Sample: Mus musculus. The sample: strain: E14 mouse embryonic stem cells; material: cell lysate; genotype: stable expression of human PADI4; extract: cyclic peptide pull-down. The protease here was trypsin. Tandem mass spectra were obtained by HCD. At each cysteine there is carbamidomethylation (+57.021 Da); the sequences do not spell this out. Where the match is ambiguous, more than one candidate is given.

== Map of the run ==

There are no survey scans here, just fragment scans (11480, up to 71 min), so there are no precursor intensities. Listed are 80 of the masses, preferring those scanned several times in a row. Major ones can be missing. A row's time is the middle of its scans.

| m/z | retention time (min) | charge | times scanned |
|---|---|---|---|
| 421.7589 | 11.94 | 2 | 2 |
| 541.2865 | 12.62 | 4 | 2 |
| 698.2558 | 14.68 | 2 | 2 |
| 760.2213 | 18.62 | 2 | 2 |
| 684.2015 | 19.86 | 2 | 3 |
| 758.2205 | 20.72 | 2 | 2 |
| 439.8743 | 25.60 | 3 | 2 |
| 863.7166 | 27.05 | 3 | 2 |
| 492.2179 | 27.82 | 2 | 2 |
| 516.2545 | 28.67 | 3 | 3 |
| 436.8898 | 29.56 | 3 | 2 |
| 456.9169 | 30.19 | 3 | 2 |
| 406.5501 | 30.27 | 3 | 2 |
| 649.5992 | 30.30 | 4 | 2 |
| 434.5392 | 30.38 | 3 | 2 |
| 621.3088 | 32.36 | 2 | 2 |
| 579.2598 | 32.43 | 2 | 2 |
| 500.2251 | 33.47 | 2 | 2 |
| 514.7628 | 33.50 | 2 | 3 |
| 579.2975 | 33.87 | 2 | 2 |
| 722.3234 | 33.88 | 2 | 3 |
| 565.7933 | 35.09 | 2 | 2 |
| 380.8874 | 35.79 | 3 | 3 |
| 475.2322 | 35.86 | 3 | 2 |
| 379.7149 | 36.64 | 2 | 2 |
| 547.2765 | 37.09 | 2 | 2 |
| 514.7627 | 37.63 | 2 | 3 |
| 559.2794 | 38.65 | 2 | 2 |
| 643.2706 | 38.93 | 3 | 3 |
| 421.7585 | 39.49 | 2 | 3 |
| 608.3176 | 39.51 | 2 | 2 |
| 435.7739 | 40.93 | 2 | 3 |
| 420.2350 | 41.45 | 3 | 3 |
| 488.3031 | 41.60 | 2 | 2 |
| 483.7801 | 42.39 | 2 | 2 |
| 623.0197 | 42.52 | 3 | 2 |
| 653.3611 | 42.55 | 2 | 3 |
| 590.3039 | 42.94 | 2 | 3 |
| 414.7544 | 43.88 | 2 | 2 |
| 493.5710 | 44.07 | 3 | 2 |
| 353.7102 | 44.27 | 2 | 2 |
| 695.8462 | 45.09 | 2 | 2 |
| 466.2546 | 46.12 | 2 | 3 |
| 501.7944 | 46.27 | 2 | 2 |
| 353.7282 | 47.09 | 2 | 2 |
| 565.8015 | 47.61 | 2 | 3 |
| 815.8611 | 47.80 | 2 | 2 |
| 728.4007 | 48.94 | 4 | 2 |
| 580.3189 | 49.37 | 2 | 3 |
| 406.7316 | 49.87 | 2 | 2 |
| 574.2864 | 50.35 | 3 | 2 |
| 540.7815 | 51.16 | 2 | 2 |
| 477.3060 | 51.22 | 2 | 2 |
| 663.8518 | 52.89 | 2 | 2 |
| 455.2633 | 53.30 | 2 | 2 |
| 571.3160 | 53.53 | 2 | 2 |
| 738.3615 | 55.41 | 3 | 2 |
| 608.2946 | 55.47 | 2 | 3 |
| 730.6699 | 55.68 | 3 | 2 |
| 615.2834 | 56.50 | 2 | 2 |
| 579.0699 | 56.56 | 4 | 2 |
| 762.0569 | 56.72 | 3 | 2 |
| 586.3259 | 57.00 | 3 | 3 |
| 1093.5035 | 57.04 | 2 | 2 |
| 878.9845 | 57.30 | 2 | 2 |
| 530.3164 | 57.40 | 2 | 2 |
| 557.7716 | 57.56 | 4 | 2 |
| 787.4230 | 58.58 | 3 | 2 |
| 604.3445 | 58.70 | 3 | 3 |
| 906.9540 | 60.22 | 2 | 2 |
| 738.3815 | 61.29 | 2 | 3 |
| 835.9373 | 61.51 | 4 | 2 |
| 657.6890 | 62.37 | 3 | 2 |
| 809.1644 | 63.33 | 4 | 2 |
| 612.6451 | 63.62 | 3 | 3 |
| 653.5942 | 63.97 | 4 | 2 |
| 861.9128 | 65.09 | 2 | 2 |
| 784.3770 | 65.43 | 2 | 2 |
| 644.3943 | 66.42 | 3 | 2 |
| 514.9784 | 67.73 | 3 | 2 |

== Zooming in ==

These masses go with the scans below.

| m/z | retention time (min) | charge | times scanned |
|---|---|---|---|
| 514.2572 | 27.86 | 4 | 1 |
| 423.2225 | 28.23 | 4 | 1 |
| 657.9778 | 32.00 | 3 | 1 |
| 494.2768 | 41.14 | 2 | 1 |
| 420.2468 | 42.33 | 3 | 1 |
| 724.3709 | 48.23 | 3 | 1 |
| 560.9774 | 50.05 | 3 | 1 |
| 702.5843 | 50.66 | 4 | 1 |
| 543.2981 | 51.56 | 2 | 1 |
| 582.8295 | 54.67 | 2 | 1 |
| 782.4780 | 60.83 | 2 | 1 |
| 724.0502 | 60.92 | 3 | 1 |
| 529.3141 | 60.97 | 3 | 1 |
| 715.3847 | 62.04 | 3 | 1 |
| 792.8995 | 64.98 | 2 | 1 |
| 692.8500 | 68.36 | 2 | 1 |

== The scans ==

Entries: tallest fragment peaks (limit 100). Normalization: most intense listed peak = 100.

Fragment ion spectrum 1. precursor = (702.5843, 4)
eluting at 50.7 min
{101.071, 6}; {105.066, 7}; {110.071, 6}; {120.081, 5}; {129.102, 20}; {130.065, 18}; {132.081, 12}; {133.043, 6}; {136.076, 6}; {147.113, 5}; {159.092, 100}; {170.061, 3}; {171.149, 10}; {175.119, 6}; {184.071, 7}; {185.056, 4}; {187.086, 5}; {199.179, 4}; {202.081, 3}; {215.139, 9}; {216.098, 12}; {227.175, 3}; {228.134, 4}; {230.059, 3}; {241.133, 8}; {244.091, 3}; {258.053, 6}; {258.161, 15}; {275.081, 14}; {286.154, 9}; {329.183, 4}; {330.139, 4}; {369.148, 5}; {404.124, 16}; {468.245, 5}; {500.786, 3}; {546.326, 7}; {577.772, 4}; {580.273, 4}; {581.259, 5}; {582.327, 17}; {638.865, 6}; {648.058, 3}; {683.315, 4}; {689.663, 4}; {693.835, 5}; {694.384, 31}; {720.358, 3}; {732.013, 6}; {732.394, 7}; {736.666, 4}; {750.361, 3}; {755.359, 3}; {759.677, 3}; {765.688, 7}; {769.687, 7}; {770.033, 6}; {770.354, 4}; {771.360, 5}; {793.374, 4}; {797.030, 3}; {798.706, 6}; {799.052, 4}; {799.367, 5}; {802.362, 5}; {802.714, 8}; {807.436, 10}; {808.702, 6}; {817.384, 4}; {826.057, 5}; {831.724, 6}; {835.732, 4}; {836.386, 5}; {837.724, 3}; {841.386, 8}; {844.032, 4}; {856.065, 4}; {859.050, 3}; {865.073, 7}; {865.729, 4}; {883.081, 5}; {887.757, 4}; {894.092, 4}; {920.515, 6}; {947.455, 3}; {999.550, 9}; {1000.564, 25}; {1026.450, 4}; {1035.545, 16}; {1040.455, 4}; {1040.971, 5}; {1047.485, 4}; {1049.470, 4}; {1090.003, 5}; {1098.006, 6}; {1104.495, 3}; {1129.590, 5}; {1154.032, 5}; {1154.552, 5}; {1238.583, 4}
Ion assignments: none made
Assignment: no reliable match

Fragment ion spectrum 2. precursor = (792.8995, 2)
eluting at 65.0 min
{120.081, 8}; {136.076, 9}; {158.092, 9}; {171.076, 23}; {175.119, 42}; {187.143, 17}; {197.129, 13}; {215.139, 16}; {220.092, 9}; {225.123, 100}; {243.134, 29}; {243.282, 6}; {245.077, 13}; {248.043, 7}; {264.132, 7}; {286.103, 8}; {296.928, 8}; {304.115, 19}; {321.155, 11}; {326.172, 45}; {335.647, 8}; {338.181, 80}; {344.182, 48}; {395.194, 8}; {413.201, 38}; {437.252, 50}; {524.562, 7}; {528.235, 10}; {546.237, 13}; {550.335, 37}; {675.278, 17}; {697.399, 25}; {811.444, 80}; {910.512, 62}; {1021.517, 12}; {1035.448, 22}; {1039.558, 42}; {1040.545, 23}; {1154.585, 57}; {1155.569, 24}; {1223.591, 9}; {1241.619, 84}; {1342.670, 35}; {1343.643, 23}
Ion assignments: y1 +R at 175.119 | y2 +Y at 338.181 | y3 +V at 437.252 | y4 +L at 550.335 | y5 +F at 697.399 | y6 +N at 811.444 | y7 +V at 910.512 | y8 +E at 1039.558 | y9 +D at 1154.585 | y10 +S at 1241.619 | y11 +T at 1342.670 | b2 +(+42.01)-SI at 243.134 | b3 +T at 344.182 | b5 +SD at 546.237 | b6 +E at 675.278 | b9 +VNF at 1035.448 | y1-NH3 at 158.092 | y2-NH3 at 321.155 | y10-H2O at 1223.591 | b2-H2O at 225.123 | b3-H2O at 326.172 | b4-H2O at 413.201 | b5-H2O at 528.235 | a2 at 215.139 | DE internal at 245.077 | TSD-H2O internal at 286.103 | TSD internal at 304.115 | imm(F) at 120.081 | imm(Y) at 136.076
Assignment: (+42.01)-SITSDEVNFLVYR [99%]

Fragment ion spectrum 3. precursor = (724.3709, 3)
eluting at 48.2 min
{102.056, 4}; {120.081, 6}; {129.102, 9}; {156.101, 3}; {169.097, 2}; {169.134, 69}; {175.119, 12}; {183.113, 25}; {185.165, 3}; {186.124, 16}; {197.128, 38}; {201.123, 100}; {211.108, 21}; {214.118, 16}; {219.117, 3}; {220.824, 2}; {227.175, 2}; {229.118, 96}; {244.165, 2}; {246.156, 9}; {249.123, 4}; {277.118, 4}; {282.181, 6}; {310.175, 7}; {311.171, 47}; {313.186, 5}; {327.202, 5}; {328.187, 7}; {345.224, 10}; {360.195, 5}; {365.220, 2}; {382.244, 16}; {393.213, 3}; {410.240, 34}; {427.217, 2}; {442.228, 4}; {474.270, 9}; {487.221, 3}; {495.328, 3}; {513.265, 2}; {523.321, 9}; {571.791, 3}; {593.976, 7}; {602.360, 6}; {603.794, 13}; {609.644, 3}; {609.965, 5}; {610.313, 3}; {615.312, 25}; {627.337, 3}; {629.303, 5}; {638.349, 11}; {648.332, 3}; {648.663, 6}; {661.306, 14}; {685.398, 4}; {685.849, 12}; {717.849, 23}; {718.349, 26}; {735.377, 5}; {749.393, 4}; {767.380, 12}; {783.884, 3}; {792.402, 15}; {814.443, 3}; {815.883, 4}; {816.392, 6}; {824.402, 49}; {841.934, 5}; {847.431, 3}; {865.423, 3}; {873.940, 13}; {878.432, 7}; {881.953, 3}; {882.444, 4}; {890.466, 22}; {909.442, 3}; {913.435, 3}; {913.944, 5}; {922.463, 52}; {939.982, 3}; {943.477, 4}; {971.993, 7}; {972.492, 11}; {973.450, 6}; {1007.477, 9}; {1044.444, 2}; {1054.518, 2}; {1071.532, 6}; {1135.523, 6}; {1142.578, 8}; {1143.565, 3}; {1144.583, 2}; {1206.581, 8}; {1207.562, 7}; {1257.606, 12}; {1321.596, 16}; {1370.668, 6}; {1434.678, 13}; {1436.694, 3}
Ion assignments: y1 +R at 175.119 | y2 +A at 246.156 | y3 +V at 345.224 | y4 +E at 474.270 | y5 +K at 602.360 | y6 +M(+15.99) at 749.393 | y7 +E at 878.432 | y8 +E at 1007.477 | y9 +Q at 1135.523 | y10 +A at 1206.581 | y10(2+) at 603.794 | y11 +D at 1321.596 | y11(2+) at 661.306 | y12 +L at 1434.678 | y12(2+) at 717.849 | y13(2+) +V at 767.380 | y14(2+) +N at 824.402 | y15(2+) +V at 873.940 | y16(2+) +P at 922.463 | y16(3+) at 615.312 | y17(2+) +V at 971.993 | y17(3+) at 648.332 | b2 +EV at 229.118 | b3 +V at 328.187 | b6 +PVN at 638.349 | b16(2+) at 913.944 | y6-CH4SO at 685.398 | y7-CH4SO at 814.443 | y8-CH4SO at 943.477 | y10-CH4SO at 1142.578 | y10-CH4SO(2+) at 571.791 | y11-CH4SO at 1257.606 | y11-CH4SO(2+) at 629.303 | y12-CH4SO(2+) at 685.849 | y13-CH4SO(2+) at 735.377 | y14-CH4SO(2+) at 792.402 | y14-NH3(2+) at 815.883 | y15-CH4SO(2+) at 841.934 | y15-NH3(2+) at 865.423 | y16-CH4SO(2+) at 890.466 | b2-H2O at 211.108 | b3-H2O at 310.175 | a1 at 102.056 | a2 at 201.123 | VP-CO internal at 169.134 | VN-CO internal at 186.124 | VP internal at 197.128 | VN internal at 214.118 | PVN internal at 311.171 | VNV internal at 313.186 | NVL internal at 327.202 | VPVN internal at 410.240 | NVLD internal at 442.228 | PVNVL internal at 523.321 | y12(2+)+i at 718.349 | y14-NH3(2+)+i at 816.392 | y17(2+)+i at 972.492
Assignment: EVVPVNVLDAQEEM(+15.99)KEVAR [99%]

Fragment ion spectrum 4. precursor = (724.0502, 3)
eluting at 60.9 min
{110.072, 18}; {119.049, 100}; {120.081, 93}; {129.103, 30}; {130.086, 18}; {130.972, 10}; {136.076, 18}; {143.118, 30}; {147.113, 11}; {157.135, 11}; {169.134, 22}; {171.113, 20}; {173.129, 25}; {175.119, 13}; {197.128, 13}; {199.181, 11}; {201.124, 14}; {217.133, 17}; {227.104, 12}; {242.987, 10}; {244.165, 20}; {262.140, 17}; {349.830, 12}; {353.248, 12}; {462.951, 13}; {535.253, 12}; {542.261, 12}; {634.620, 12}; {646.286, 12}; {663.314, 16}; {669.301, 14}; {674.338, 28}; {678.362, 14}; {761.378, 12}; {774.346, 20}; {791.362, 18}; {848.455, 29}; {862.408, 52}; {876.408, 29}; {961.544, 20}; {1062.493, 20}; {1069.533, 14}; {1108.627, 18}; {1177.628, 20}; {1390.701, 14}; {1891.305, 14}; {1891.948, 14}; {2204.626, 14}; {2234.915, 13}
Ion assignments: y1 +K at 147.113 | y2 +D at 262.140 | y4 +CI at 535.253 | y5 +Q at 663.314 | y6 +Q at 791.362 | y7 +A at 862.408 | b2 +AV at 171.113 | b8 at 848.455 | b9 +L at 961.544 | b10 +F at 1108.627 | y1-H2O at 129.103 | y1-NH3 at 130.086 | y5-NH3 at 646.286 | y6-NH3 at 774.346 | b11-H2O at 1177.628 | a2 at 143.118 | SL-CO internal at 173.129 | SL internal at 201.124 | imm(H) at 110.072 | imm(F) at 120.081
Assignment: AVLALHQDLFSLAQQCIDK [99%]

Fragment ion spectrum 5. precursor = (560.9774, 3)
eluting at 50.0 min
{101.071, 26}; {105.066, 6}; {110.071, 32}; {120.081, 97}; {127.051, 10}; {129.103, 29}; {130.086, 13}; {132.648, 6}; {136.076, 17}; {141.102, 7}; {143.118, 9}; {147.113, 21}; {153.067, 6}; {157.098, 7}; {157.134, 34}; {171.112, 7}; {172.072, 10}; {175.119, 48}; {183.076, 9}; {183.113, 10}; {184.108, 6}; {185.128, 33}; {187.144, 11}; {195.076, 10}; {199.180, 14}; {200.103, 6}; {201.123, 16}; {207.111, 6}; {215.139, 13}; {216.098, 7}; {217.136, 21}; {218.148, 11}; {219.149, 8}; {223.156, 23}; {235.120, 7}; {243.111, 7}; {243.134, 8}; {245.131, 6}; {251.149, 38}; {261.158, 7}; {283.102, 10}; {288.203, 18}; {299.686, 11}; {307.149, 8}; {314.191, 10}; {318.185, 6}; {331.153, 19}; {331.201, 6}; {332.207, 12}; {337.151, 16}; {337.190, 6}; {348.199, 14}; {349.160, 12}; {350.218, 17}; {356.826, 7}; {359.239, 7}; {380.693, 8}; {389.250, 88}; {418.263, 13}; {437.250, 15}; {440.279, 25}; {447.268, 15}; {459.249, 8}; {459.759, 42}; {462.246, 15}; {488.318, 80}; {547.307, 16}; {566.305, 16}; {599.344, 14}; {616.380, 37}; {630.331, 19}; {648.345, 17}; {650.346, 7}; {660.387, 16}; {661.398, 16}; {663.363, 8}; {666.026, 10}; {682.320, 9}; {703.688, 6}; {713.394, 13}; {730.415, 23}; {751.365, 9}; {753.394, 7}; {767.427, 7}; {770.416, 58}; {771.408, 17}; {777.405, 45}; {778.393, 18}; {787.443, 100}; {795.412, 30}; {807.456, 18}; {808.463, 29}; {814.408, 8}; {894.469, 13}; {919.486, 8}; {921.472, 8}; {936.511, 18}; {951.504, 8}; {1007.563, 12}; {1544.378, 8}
Ion assignments: y1 +R at 175.119 | y2 +I at 288.203 | y3 +T at 389.250 | y4 +V at 488.318 | y5 +Q at 616.380 | y6 +N at 730.415 | y7 +G at 787.443 | b3 +NPH at 349.160 | b4 +I at 462.246 | b6 +VS at 648.345 | b7 +F at 795.412 | b8 +V at 894.469 | b9 +G at 951.504 | y5-NH3 at 599.344 | y5-H2O(2+) at 299.686 | y6-NH3 at 713.394 | y7-NH3 at 770.416 | b2-NH3 at 195.076 | b3-H2O at 331.153 | b6-H2O at 630.331 | b7-H2O at 777.405 | b7-NH3 at 778.393 | a2 at 184.108 | VG-CO internal at 129.103 | VG internal at 157.098 | GN internal at 172.072 | VT-H2O internal at 183.113 | TI-CO internal at 187.144 | VT internal at 201.123 | TI internal at 215.139 | HI-CO internal at 223.156 | PH internal at 235.120 | NQ internal at 243.111 | HI internal at 251.149 | HIV internal at 350.218 | HIVS internal at 437.250 | PHIV internal at 447.268 | imm(Q) at 101.071 | imm(H) at 110.071 | imm(F) at 120.081
Assignment: NPHIVSFVGNQVTIR [99%]
Likely co-fragmented peptide: IAQFLETVAK/2 at m/z 560.32, with y1 at 147.113 | b2 at 185.128 | y2 at 218.148 | y4 at 418.263 | y5 at 547.307 | y6 at 660.387 | y7 at 807.456

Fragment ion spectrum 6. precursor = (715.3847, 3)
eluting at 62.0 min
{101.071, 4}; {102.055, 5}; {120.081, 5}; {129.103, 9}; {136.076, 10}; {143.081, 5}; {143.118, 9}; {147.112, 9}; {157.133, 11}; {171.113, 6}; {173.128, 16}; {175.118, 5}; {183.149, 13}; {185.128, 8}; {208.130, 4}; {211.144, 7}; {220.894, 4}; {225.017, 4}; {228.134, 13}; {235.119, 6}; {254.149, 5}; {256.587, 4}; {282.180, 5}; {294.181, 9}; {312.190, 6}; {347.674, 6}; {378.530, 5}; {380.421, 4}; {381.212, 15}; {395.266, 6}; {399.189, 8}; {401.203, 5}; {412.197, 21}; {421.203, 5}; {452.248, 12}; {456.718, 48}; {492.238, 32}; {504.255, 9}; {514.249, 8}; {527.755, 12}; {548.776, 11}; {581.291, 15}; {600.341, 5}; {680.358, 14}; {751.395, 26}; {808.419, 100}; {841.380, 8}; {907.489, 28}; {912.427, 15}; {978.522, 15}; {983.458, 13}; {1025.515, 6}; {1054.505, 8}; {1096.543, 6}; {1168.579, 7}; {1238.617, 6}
Ion assignments: none made
Assignment: unidentified

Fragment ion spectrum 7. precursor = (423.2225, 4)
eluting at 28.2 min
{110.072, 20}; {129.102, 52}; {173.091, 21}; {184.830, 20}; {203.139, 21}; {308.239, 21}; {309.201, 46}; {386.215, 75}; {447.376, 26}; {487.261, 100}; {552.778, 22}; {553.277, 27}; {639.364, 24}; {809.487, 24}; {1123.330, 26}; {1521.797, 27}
Ion assignments: y4 at 386.215 | y5 +T at 487.261 | b10(2+) at 552.778 | y7-H2O at 639.364 | TA internal at 173.091 | b10(2+)+i at 553.277
Assignment: KGYRPENSTAVTGGPR [60%]

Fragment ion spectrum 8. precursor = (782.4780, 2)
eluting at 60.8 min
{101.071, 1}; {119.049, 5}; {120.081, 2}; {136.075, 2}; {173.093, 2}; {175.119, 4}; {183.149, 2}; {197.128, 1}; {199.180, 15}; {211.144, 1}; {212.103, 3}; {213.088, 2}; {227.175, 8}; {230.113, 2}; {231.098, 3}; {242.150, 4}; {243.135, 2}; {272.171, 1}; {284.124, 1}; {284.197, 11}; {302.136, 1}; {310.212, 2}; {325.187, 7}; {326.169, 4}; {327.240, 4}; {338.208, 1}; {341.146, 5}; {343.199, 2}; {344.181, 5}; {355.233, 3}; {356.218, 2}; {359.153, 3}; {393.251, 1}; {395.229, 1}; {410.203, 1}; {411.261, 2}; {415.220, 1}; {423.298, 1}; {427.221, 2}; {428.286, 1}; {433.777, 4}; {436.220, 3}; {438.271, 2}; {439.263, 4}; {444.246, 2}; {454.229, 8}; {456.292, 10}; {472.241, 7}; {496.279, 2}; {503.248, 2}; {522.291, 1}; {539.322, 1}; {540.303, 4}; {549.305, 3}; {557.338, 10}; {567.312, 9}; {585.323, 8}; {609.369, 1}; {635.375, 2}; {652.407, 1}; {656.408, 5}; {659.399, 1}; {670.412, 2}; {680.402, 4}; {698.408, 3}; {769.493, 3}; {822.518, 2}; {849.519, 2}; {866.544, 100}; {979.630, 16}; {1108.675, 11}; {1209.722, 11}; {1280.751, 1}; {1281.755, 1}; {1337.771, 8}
Ion assignments: y1 +R at 175.119 | y4 +PAL at 456.292 | y5 +T at 557.338 | y6 +V at 656.408 | y7 +I at 769.493 | y8 +P at 866.544 | y8(2+) at 433.777 | y9 +L at 979.630 | y11 +TE at 1209.722 | y12 +A at 1280.751 | y13 +G at 1337.771 | b2 +LL at 227.175 | b3 +G at 284.197 | b4 +A at 355.233 | b6 +TE at 585.323 | b7 +L at 698.408 | y4-NH3 at 439.263 | y8-NH3 at 849.519 | b5-H2O at 438.271 | b6-H2O at 567.312 | b7-H2O at 680.402 | a2 at 199.180 | a4 at 327.240 | a7 at 670.412 | AT internal at 173.093 | LP-CO internal at 183.149 | LP internal at 211.144 | GAT-H2O internal at 212.103 | TE-H2O internal at 213.088 | GAT internal at 230.113 | TE internal at 231.098 | LGA internal at 242.150 | EL internal at 243.135 | ATE-H2O internal at 284.124 | ATE internal at 302.136 | PIV internal at 310.212 | TEL-H2O internal at 326.169 | LGAT internal at 343.199 | TEL internal at 344.181 | GATE internal at 359.153 | PIVT internal at 411.261 | ATEL internal at 415.220 | LPIV internal at 423.298 | y12+i at 1281.755
Assignment: LLGATELPIVTPALR [99%]

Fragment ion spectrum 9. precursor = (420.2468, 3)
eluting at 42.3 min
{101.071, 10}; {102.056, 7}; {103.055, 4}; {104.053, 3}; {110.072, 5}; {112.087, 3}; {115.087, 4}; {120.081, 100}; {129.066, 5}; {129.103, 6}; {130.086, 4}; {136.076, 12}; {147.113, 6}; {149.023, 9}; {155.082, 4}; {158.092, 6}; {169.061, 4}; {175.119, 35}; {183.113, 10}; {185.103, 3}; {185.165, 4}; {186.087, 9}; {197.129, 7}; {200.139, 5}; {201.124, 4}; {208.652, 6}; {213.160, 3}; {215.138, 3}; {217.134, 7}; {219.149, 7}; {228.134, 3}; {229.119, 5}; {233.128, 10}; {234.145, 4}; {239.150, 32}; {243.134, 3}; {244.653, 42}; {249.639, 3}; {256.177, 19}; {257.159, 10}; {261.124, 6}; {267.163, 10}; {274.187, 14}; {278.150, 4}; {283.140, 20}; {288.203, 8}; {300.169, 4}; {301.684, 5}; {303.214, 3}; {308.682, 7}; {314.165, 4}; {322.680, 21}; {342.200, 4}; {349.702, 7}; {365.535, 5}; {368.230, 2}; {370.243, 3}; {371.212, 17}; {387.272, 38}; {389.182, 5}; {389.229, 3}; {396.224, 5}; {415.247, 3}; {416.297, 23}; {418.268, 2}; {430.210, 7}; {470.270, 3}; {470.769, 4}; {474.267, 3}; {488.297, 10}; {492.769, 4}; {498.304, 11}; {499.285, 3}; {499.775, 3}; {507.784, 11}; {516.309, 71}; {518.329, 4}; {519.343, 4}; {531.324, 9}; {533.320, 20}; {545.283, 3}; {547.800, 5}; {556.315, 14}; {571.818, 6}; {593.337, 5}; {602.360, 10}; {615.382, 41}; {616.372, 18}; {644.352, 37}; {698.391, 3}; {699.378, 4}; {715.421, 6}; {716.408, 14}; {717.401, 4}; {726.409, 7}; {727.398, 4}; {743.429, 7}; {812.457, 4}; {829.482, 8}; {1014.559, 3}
Ion assignments: y1 +R at 175.119 | y2 +V at 274.187 | y3 +L at 387.272 | y4 +E at 516.309 | y5 +V at 615.382 | b2 +VR at 256.177 | b5 +PYQ at 644.352 | b5(2+) at 322.680 | y1-NH3 at 158.092 | y2-NH3 at 257.159 | y3-NH3 at 370.243 | y4-H2O at 498.304 | y4-NH3 at 499.285 | y6-NH3 at 726.409 | y9-NH3(2+) at 571.818 | b2-NH3 at 239.150 | b2-NH3(2+) at 120.081 | b5-NH3(2+) at 314.165 | LV-CO internal at 185.165 | QV-CO internal at 200.139 | VE-CO internal at 201.124 | LV internal at 213.160 | EL-CO internal at 215.138 | QV internal at 228.134 | VE internal at 229.119 | PY-CO internal at 233.128 | EL internal at 243.134 | PY internal at 261.124 | VEL internal at 342.200 | PYQ internal at 389.182 | RPYQ internal at 545.283 | imm(Q) at 101.071 | imm(E) at 102.056 | imm(R-NH3) at 112.087 | imm(Y) at 136.076
Assignment: VRPYQVELVR [99%]

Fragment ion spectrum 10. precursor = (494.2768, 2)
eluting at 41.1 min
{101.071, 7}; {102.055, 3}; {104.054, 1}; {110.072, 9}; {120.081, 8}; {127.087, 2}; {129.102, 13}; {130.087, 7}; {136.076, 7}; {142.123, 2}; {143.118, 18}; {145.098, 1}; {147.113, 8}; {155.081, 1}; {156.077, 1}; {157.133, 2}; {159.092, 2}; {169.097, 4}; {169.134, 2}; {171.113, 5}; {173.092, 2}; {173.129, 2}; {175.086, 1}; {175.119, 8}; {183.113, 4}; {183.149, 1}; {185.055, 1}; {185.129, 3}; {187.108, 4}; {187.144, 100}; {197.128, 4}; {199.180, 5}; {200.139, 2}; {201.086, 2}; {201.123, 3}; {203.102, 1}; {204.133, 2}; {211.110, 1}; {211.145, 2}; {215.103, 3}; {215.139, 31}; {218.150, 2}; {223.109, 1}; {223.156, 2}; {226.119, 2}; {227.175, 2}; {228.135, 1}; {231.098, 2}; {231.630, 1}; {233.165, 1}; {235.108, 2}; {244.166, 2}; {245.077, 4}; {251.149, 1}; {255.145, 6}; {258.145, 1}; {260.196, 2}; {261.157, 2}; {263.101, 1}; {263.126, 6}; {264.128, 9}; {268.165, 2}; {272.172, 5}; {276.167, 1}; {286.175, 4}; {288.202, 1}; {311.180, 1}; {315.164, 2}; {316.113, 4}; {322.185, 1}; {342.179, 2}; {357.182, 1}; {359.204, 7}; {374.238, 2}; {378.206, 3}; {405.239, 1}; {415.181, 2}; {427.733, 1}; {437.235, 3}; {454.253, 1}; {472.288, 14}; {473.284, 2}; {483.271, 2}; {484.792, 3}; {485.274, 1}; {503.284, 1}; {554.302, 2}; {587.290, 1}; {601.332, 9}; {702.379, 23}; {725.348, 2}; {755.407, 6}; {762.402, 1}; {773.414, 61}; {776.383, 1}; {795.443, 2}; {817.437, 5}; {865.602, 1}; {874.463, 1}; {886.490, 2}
Ion assignments: y1 +R at 175.119 | y2 +P at 272.172 | y3 +S at 359.204 | y4 +L at 472.288 | y5 +E at 601.332 | y6 +T at 702.379 | y7 +A at 773.414 | b2 +TL at 215.139 | b3 +A at 286.175 | y2-NH3 at 255.145 | y3-NH3 at 342.179 | y4-NH3(2+) at 228.135 | y7-H2O at 755.407 | y7-H2O(2+) at 378.206 | b2-H2O at 197.128 | b3-H2O at 268.165 | a2 at 187.144 | parent-H2O(2+) at 485.274 | AT-CO internal at 145.098 | AT-H2O internal at 155.081 | LA-CO internal at 157.133 | AT internal at 173.092 | LS-CO internal at 173.129 | LS-H2O internal at 183.113 | LA internal at 185.129 | LS internal at 201.123 | TE-CO internal at 203.102 | TE internal at 231.098 | imm(E) at 102.055
Assignment: TLATELSPR [99%]

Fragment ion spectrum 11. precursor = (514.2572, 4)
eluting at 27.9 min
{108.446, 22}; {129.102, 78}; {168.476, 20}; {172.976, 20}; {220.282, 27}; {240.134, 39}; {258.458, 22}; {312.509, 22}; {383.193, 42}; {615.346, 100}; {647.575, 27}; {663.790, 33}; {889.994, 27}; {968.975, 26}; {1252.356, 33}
Ion assignments: y5 at 615.346 | b11(2+) at 663.790 | y1-H2O at 129.102 | b2-H2O at 240.134
Assignment: KEPKPEPM(+15.99)EEDLPENKK [60%]

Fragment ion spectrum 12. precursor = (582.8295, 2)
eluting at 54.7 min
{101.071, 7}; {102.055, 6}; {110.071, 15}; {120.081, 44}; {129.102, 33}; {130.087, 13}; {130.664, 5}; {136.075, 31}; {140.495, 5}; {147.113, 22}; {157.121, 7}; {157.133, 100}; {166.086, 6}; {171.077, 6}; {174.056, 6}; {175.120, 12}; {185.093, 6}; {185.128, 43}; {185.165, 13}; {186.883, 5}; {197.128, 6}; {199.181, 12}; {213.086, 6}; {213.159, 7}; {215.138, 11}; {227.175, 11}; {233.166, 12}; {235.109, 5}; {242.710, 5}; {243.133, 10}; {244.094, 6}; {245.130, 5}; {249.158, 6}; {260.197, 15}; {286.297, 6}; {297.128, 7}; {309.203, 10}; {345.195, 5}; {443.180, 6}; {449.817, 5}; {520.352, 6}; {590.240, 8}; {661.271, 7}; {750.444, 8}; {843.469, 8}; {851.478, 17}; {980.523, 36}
Ion assignments: y1 +K at 147.113 | y2 +L at 260.197 | y4 +FL at 520.352 | y6 +TE at 750.444 | y7 +T at 851.478 | y8 +E at 980.523 | b2 +AL at 185.128 | y1-H2O at 129.102 | y1-NH3 at 130.087 | a2 at 157.133 | LL-CO internal at 199.181 | LE-CO internal at 215.138 | LL internal at 227.175 | LE internal at 243.133 | imm(E) at 102.055 | imm(F) at 120.081
Assignment: ALETTEFLLK [99%]

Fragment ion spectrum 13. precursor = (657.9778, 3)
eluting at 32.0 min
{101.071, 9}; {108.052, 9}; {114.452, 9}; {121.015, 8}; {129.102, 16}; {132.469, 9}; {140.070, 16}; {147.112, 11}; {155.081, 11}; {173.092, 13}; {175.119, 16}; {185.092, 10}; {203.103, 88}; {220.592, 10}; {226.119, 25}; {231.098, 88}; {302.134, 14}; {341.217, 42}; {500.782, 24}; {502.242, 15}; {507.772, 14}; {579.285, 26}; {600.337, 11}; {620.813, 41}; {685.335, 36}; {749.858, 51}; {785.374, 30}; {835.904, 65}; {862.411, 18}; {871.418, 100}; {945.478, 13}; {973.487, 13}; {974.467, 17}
Ion assignments: y1 +R at 175.119 | y5 at 600.337 | y8(2+) +ERE at 507.772 | y10(2+) +PE at 620.813 | y11(2+) +E at 685.335 | y12(2+) +E at 749.858 | y13(2+) +A at 785.374 | y14(2+) +T at 835.904 | y15(2+) +A at 871.418 | b2 +TE at 231.098 | b3 +A at 302.134 | y15-H2O(2+) at 862.411 | a2 at 203.103 | AT-H2O internal at 155.081 | AT internal at 173.092 | imm(Q) at 101.071
Assignment: TEATAEEPEEREQVTPR [99%]

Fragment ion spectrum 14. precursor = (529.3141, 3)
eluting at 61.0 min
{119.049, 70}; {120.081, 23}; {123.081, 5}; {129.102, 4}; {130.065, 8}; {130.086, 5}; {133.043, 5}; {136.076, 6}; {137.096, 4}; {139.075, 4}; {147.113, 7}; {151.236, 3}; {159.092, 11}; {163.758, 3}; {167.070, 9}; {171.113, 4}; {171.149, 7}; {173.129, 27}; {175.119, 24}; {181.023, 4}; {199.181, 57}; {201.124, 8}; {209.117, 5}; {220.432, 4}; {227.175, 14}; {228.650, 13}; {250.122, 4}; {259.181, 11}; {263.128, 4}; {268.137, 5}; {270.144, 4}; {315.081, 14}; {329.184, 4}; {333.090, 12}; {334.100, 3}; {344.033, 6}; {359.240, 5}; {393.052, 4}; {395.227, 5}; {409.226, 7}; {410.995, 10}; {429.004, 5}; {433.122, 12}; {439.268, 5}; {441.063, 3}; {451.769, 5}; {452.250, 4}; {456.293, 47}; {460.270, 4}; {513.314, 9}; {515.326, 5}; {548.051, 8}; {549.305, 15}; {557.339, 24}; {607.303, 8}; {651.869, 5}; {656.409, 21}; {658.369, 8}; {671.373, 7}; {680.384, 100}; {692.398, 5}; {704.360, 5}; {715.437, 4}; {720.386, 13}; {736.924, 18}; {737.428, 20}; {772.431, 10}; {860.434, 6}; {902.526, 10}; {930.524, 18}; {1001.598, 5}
Relative to scan 8, the neutral mass is about 21.98 Da heavier. Shared peaks include that scan's b2, y1, y4, y5 and y6. Moved by the same mass: that scan's b6 to 607.303, b7 to 720.386.
Ion assignments: y1 +R at 175.119 | y3 +AL at 359.240 | y4 +P at 456.293 | y4(2+) at 228.650 | y5 +T at 557.339 | y6 +V at 656.409 | y12(2+) at 651.869 | y13(2+) +G at 680.384 | y14(2+) +L at 736.924 | b2 +LL at 227.175 | b6 at 607.303 | b7 +L at 720.386 | b9 +PI at 930.524 | y4-NH3 at 439.268 | y13-H2O(2+) at 671.373 | a2 at 199.181 | a7 at 692.398 | a9 at 902.526 | LG internal at 171.113 | VT-CO internal at 173.129 | VT internal at 201.124 | TPA internal at 270.144 | y14(2+)+i at 737.428
Assignment: LLGATELPIVTPALR plus a sodium ion in place of a proton (+21.982 Da), site not determined [90%]

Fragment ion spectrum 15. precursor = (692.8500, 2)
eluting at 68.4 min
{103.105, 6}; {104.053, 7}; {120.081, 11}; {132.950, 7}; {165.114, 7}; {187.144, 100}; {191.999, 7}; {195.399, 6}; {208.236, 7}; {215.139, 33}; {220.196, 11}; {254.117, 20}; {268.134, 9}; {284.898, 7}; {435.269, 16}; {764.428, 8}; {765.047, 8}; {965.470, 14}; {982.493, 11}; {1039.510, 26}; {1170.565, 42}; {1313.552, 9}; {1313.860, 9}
Ion assignments: y3 +FLR at 435.269 | y6 +TLD at 764.428 | y7 +W(+31.99) at 982.493 | y8 +G at 1039.510 | y9 +M at 1170.565 | b2 +TI at 215.139 | y7-NH3 at 965.470 | a2 at 187.144 | imm(M) at 104.053 | imm(F) at 120.081
Assignment: TIMGW(+31.99)TLDFLR [90%]

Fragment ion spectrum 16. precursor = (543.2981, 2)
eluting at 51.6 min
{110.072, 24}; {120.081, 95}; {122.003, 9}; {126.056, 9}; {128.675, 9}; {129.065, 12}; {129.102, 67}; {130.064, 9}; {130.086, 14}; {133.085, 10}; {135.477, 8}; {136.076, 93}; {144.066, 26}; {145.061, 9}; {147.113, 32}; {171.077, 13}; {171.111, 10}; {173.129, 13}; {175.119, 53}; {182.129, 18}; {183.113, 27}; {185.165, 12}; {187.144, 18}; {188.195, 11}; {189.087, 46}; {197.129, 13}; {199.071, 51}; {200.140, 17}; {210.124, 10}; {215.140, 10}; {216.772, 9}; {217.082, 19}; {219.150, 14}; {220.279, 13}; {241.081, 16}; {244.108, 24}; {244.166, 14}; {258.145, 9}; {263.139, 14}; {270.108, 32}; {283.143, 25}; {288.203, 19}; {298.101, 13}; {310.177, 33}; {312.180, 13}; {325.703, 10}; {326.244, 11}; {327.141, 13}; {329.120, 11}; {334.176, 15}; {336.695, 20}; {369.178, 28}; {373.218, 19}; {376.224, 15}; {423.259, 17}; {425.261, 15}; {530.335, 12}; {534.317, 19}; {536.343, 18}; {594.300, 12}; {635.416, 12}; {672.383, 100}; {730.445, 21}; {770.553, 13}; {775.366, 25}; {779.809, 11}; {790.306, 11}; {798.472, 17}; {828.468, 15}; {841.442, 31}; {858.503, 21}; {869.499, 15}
Ion assignments: y1 +K at 147.113 | y2 +Y at 310.177 | y3 +L at 423.259 | y4 +L at 536.343 | y5 +V at 635.416 | y6 +Y at 798.472 | y7 +A at 869.499 | b2 +DT at 217.082 | y1-H2O at 129.102 | y1-NH3 at 130.086 | b2-H2O at 199.071 | b3-H2O at 270.108 | a2 at 189.087 | VLL internal at 326.244 | AYV internal at 334.176 | YVL internal at 376.224 | imm(Y) at 136.076
Assignment: DTAYVLLYK [99%]

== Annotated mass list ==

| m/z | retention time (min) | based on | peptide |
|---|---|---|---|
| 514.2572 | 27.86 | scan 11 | KEPKPEPM(+15.99)EEDLPENKK (uncertain) |
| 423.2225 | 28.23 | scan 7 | KGYRPENSTAVTGGPR (uncertain) |
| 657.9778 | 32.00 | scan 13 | TEATAEEPEEREQVTPR |
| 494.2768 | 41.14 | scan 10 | TLATELSPR |
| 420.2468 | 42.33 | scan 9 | VRPYQVELVR |
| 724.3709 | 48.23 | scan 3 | EVVPVNVLDAQEEM(+15.99)KEVAR |
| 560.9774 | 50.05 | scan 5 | NPHIVSFVGNQVTIR |
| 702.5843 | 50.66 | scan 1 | unknown |
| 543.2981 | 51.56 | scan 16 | DTAYVLLYK |
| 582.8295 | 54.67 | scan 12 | ALETTEFLLK |
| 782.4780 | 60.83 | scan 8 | LLGATELPIVTPALR |
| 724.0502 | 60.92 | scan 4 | AVLALHQDLFSLAQQCIDK |
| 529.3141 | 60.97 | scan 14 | LLGATELPIVTPALR + a sodium ion in place of a proton (+21.982 Da) (site open) |
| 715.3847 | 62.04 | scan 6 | unknown |
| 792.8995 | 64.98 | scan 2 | (+42.01)-SITSDEVNFLVYR |
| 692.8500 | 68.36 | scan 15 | TIMGW(+31.99)TLDFLR |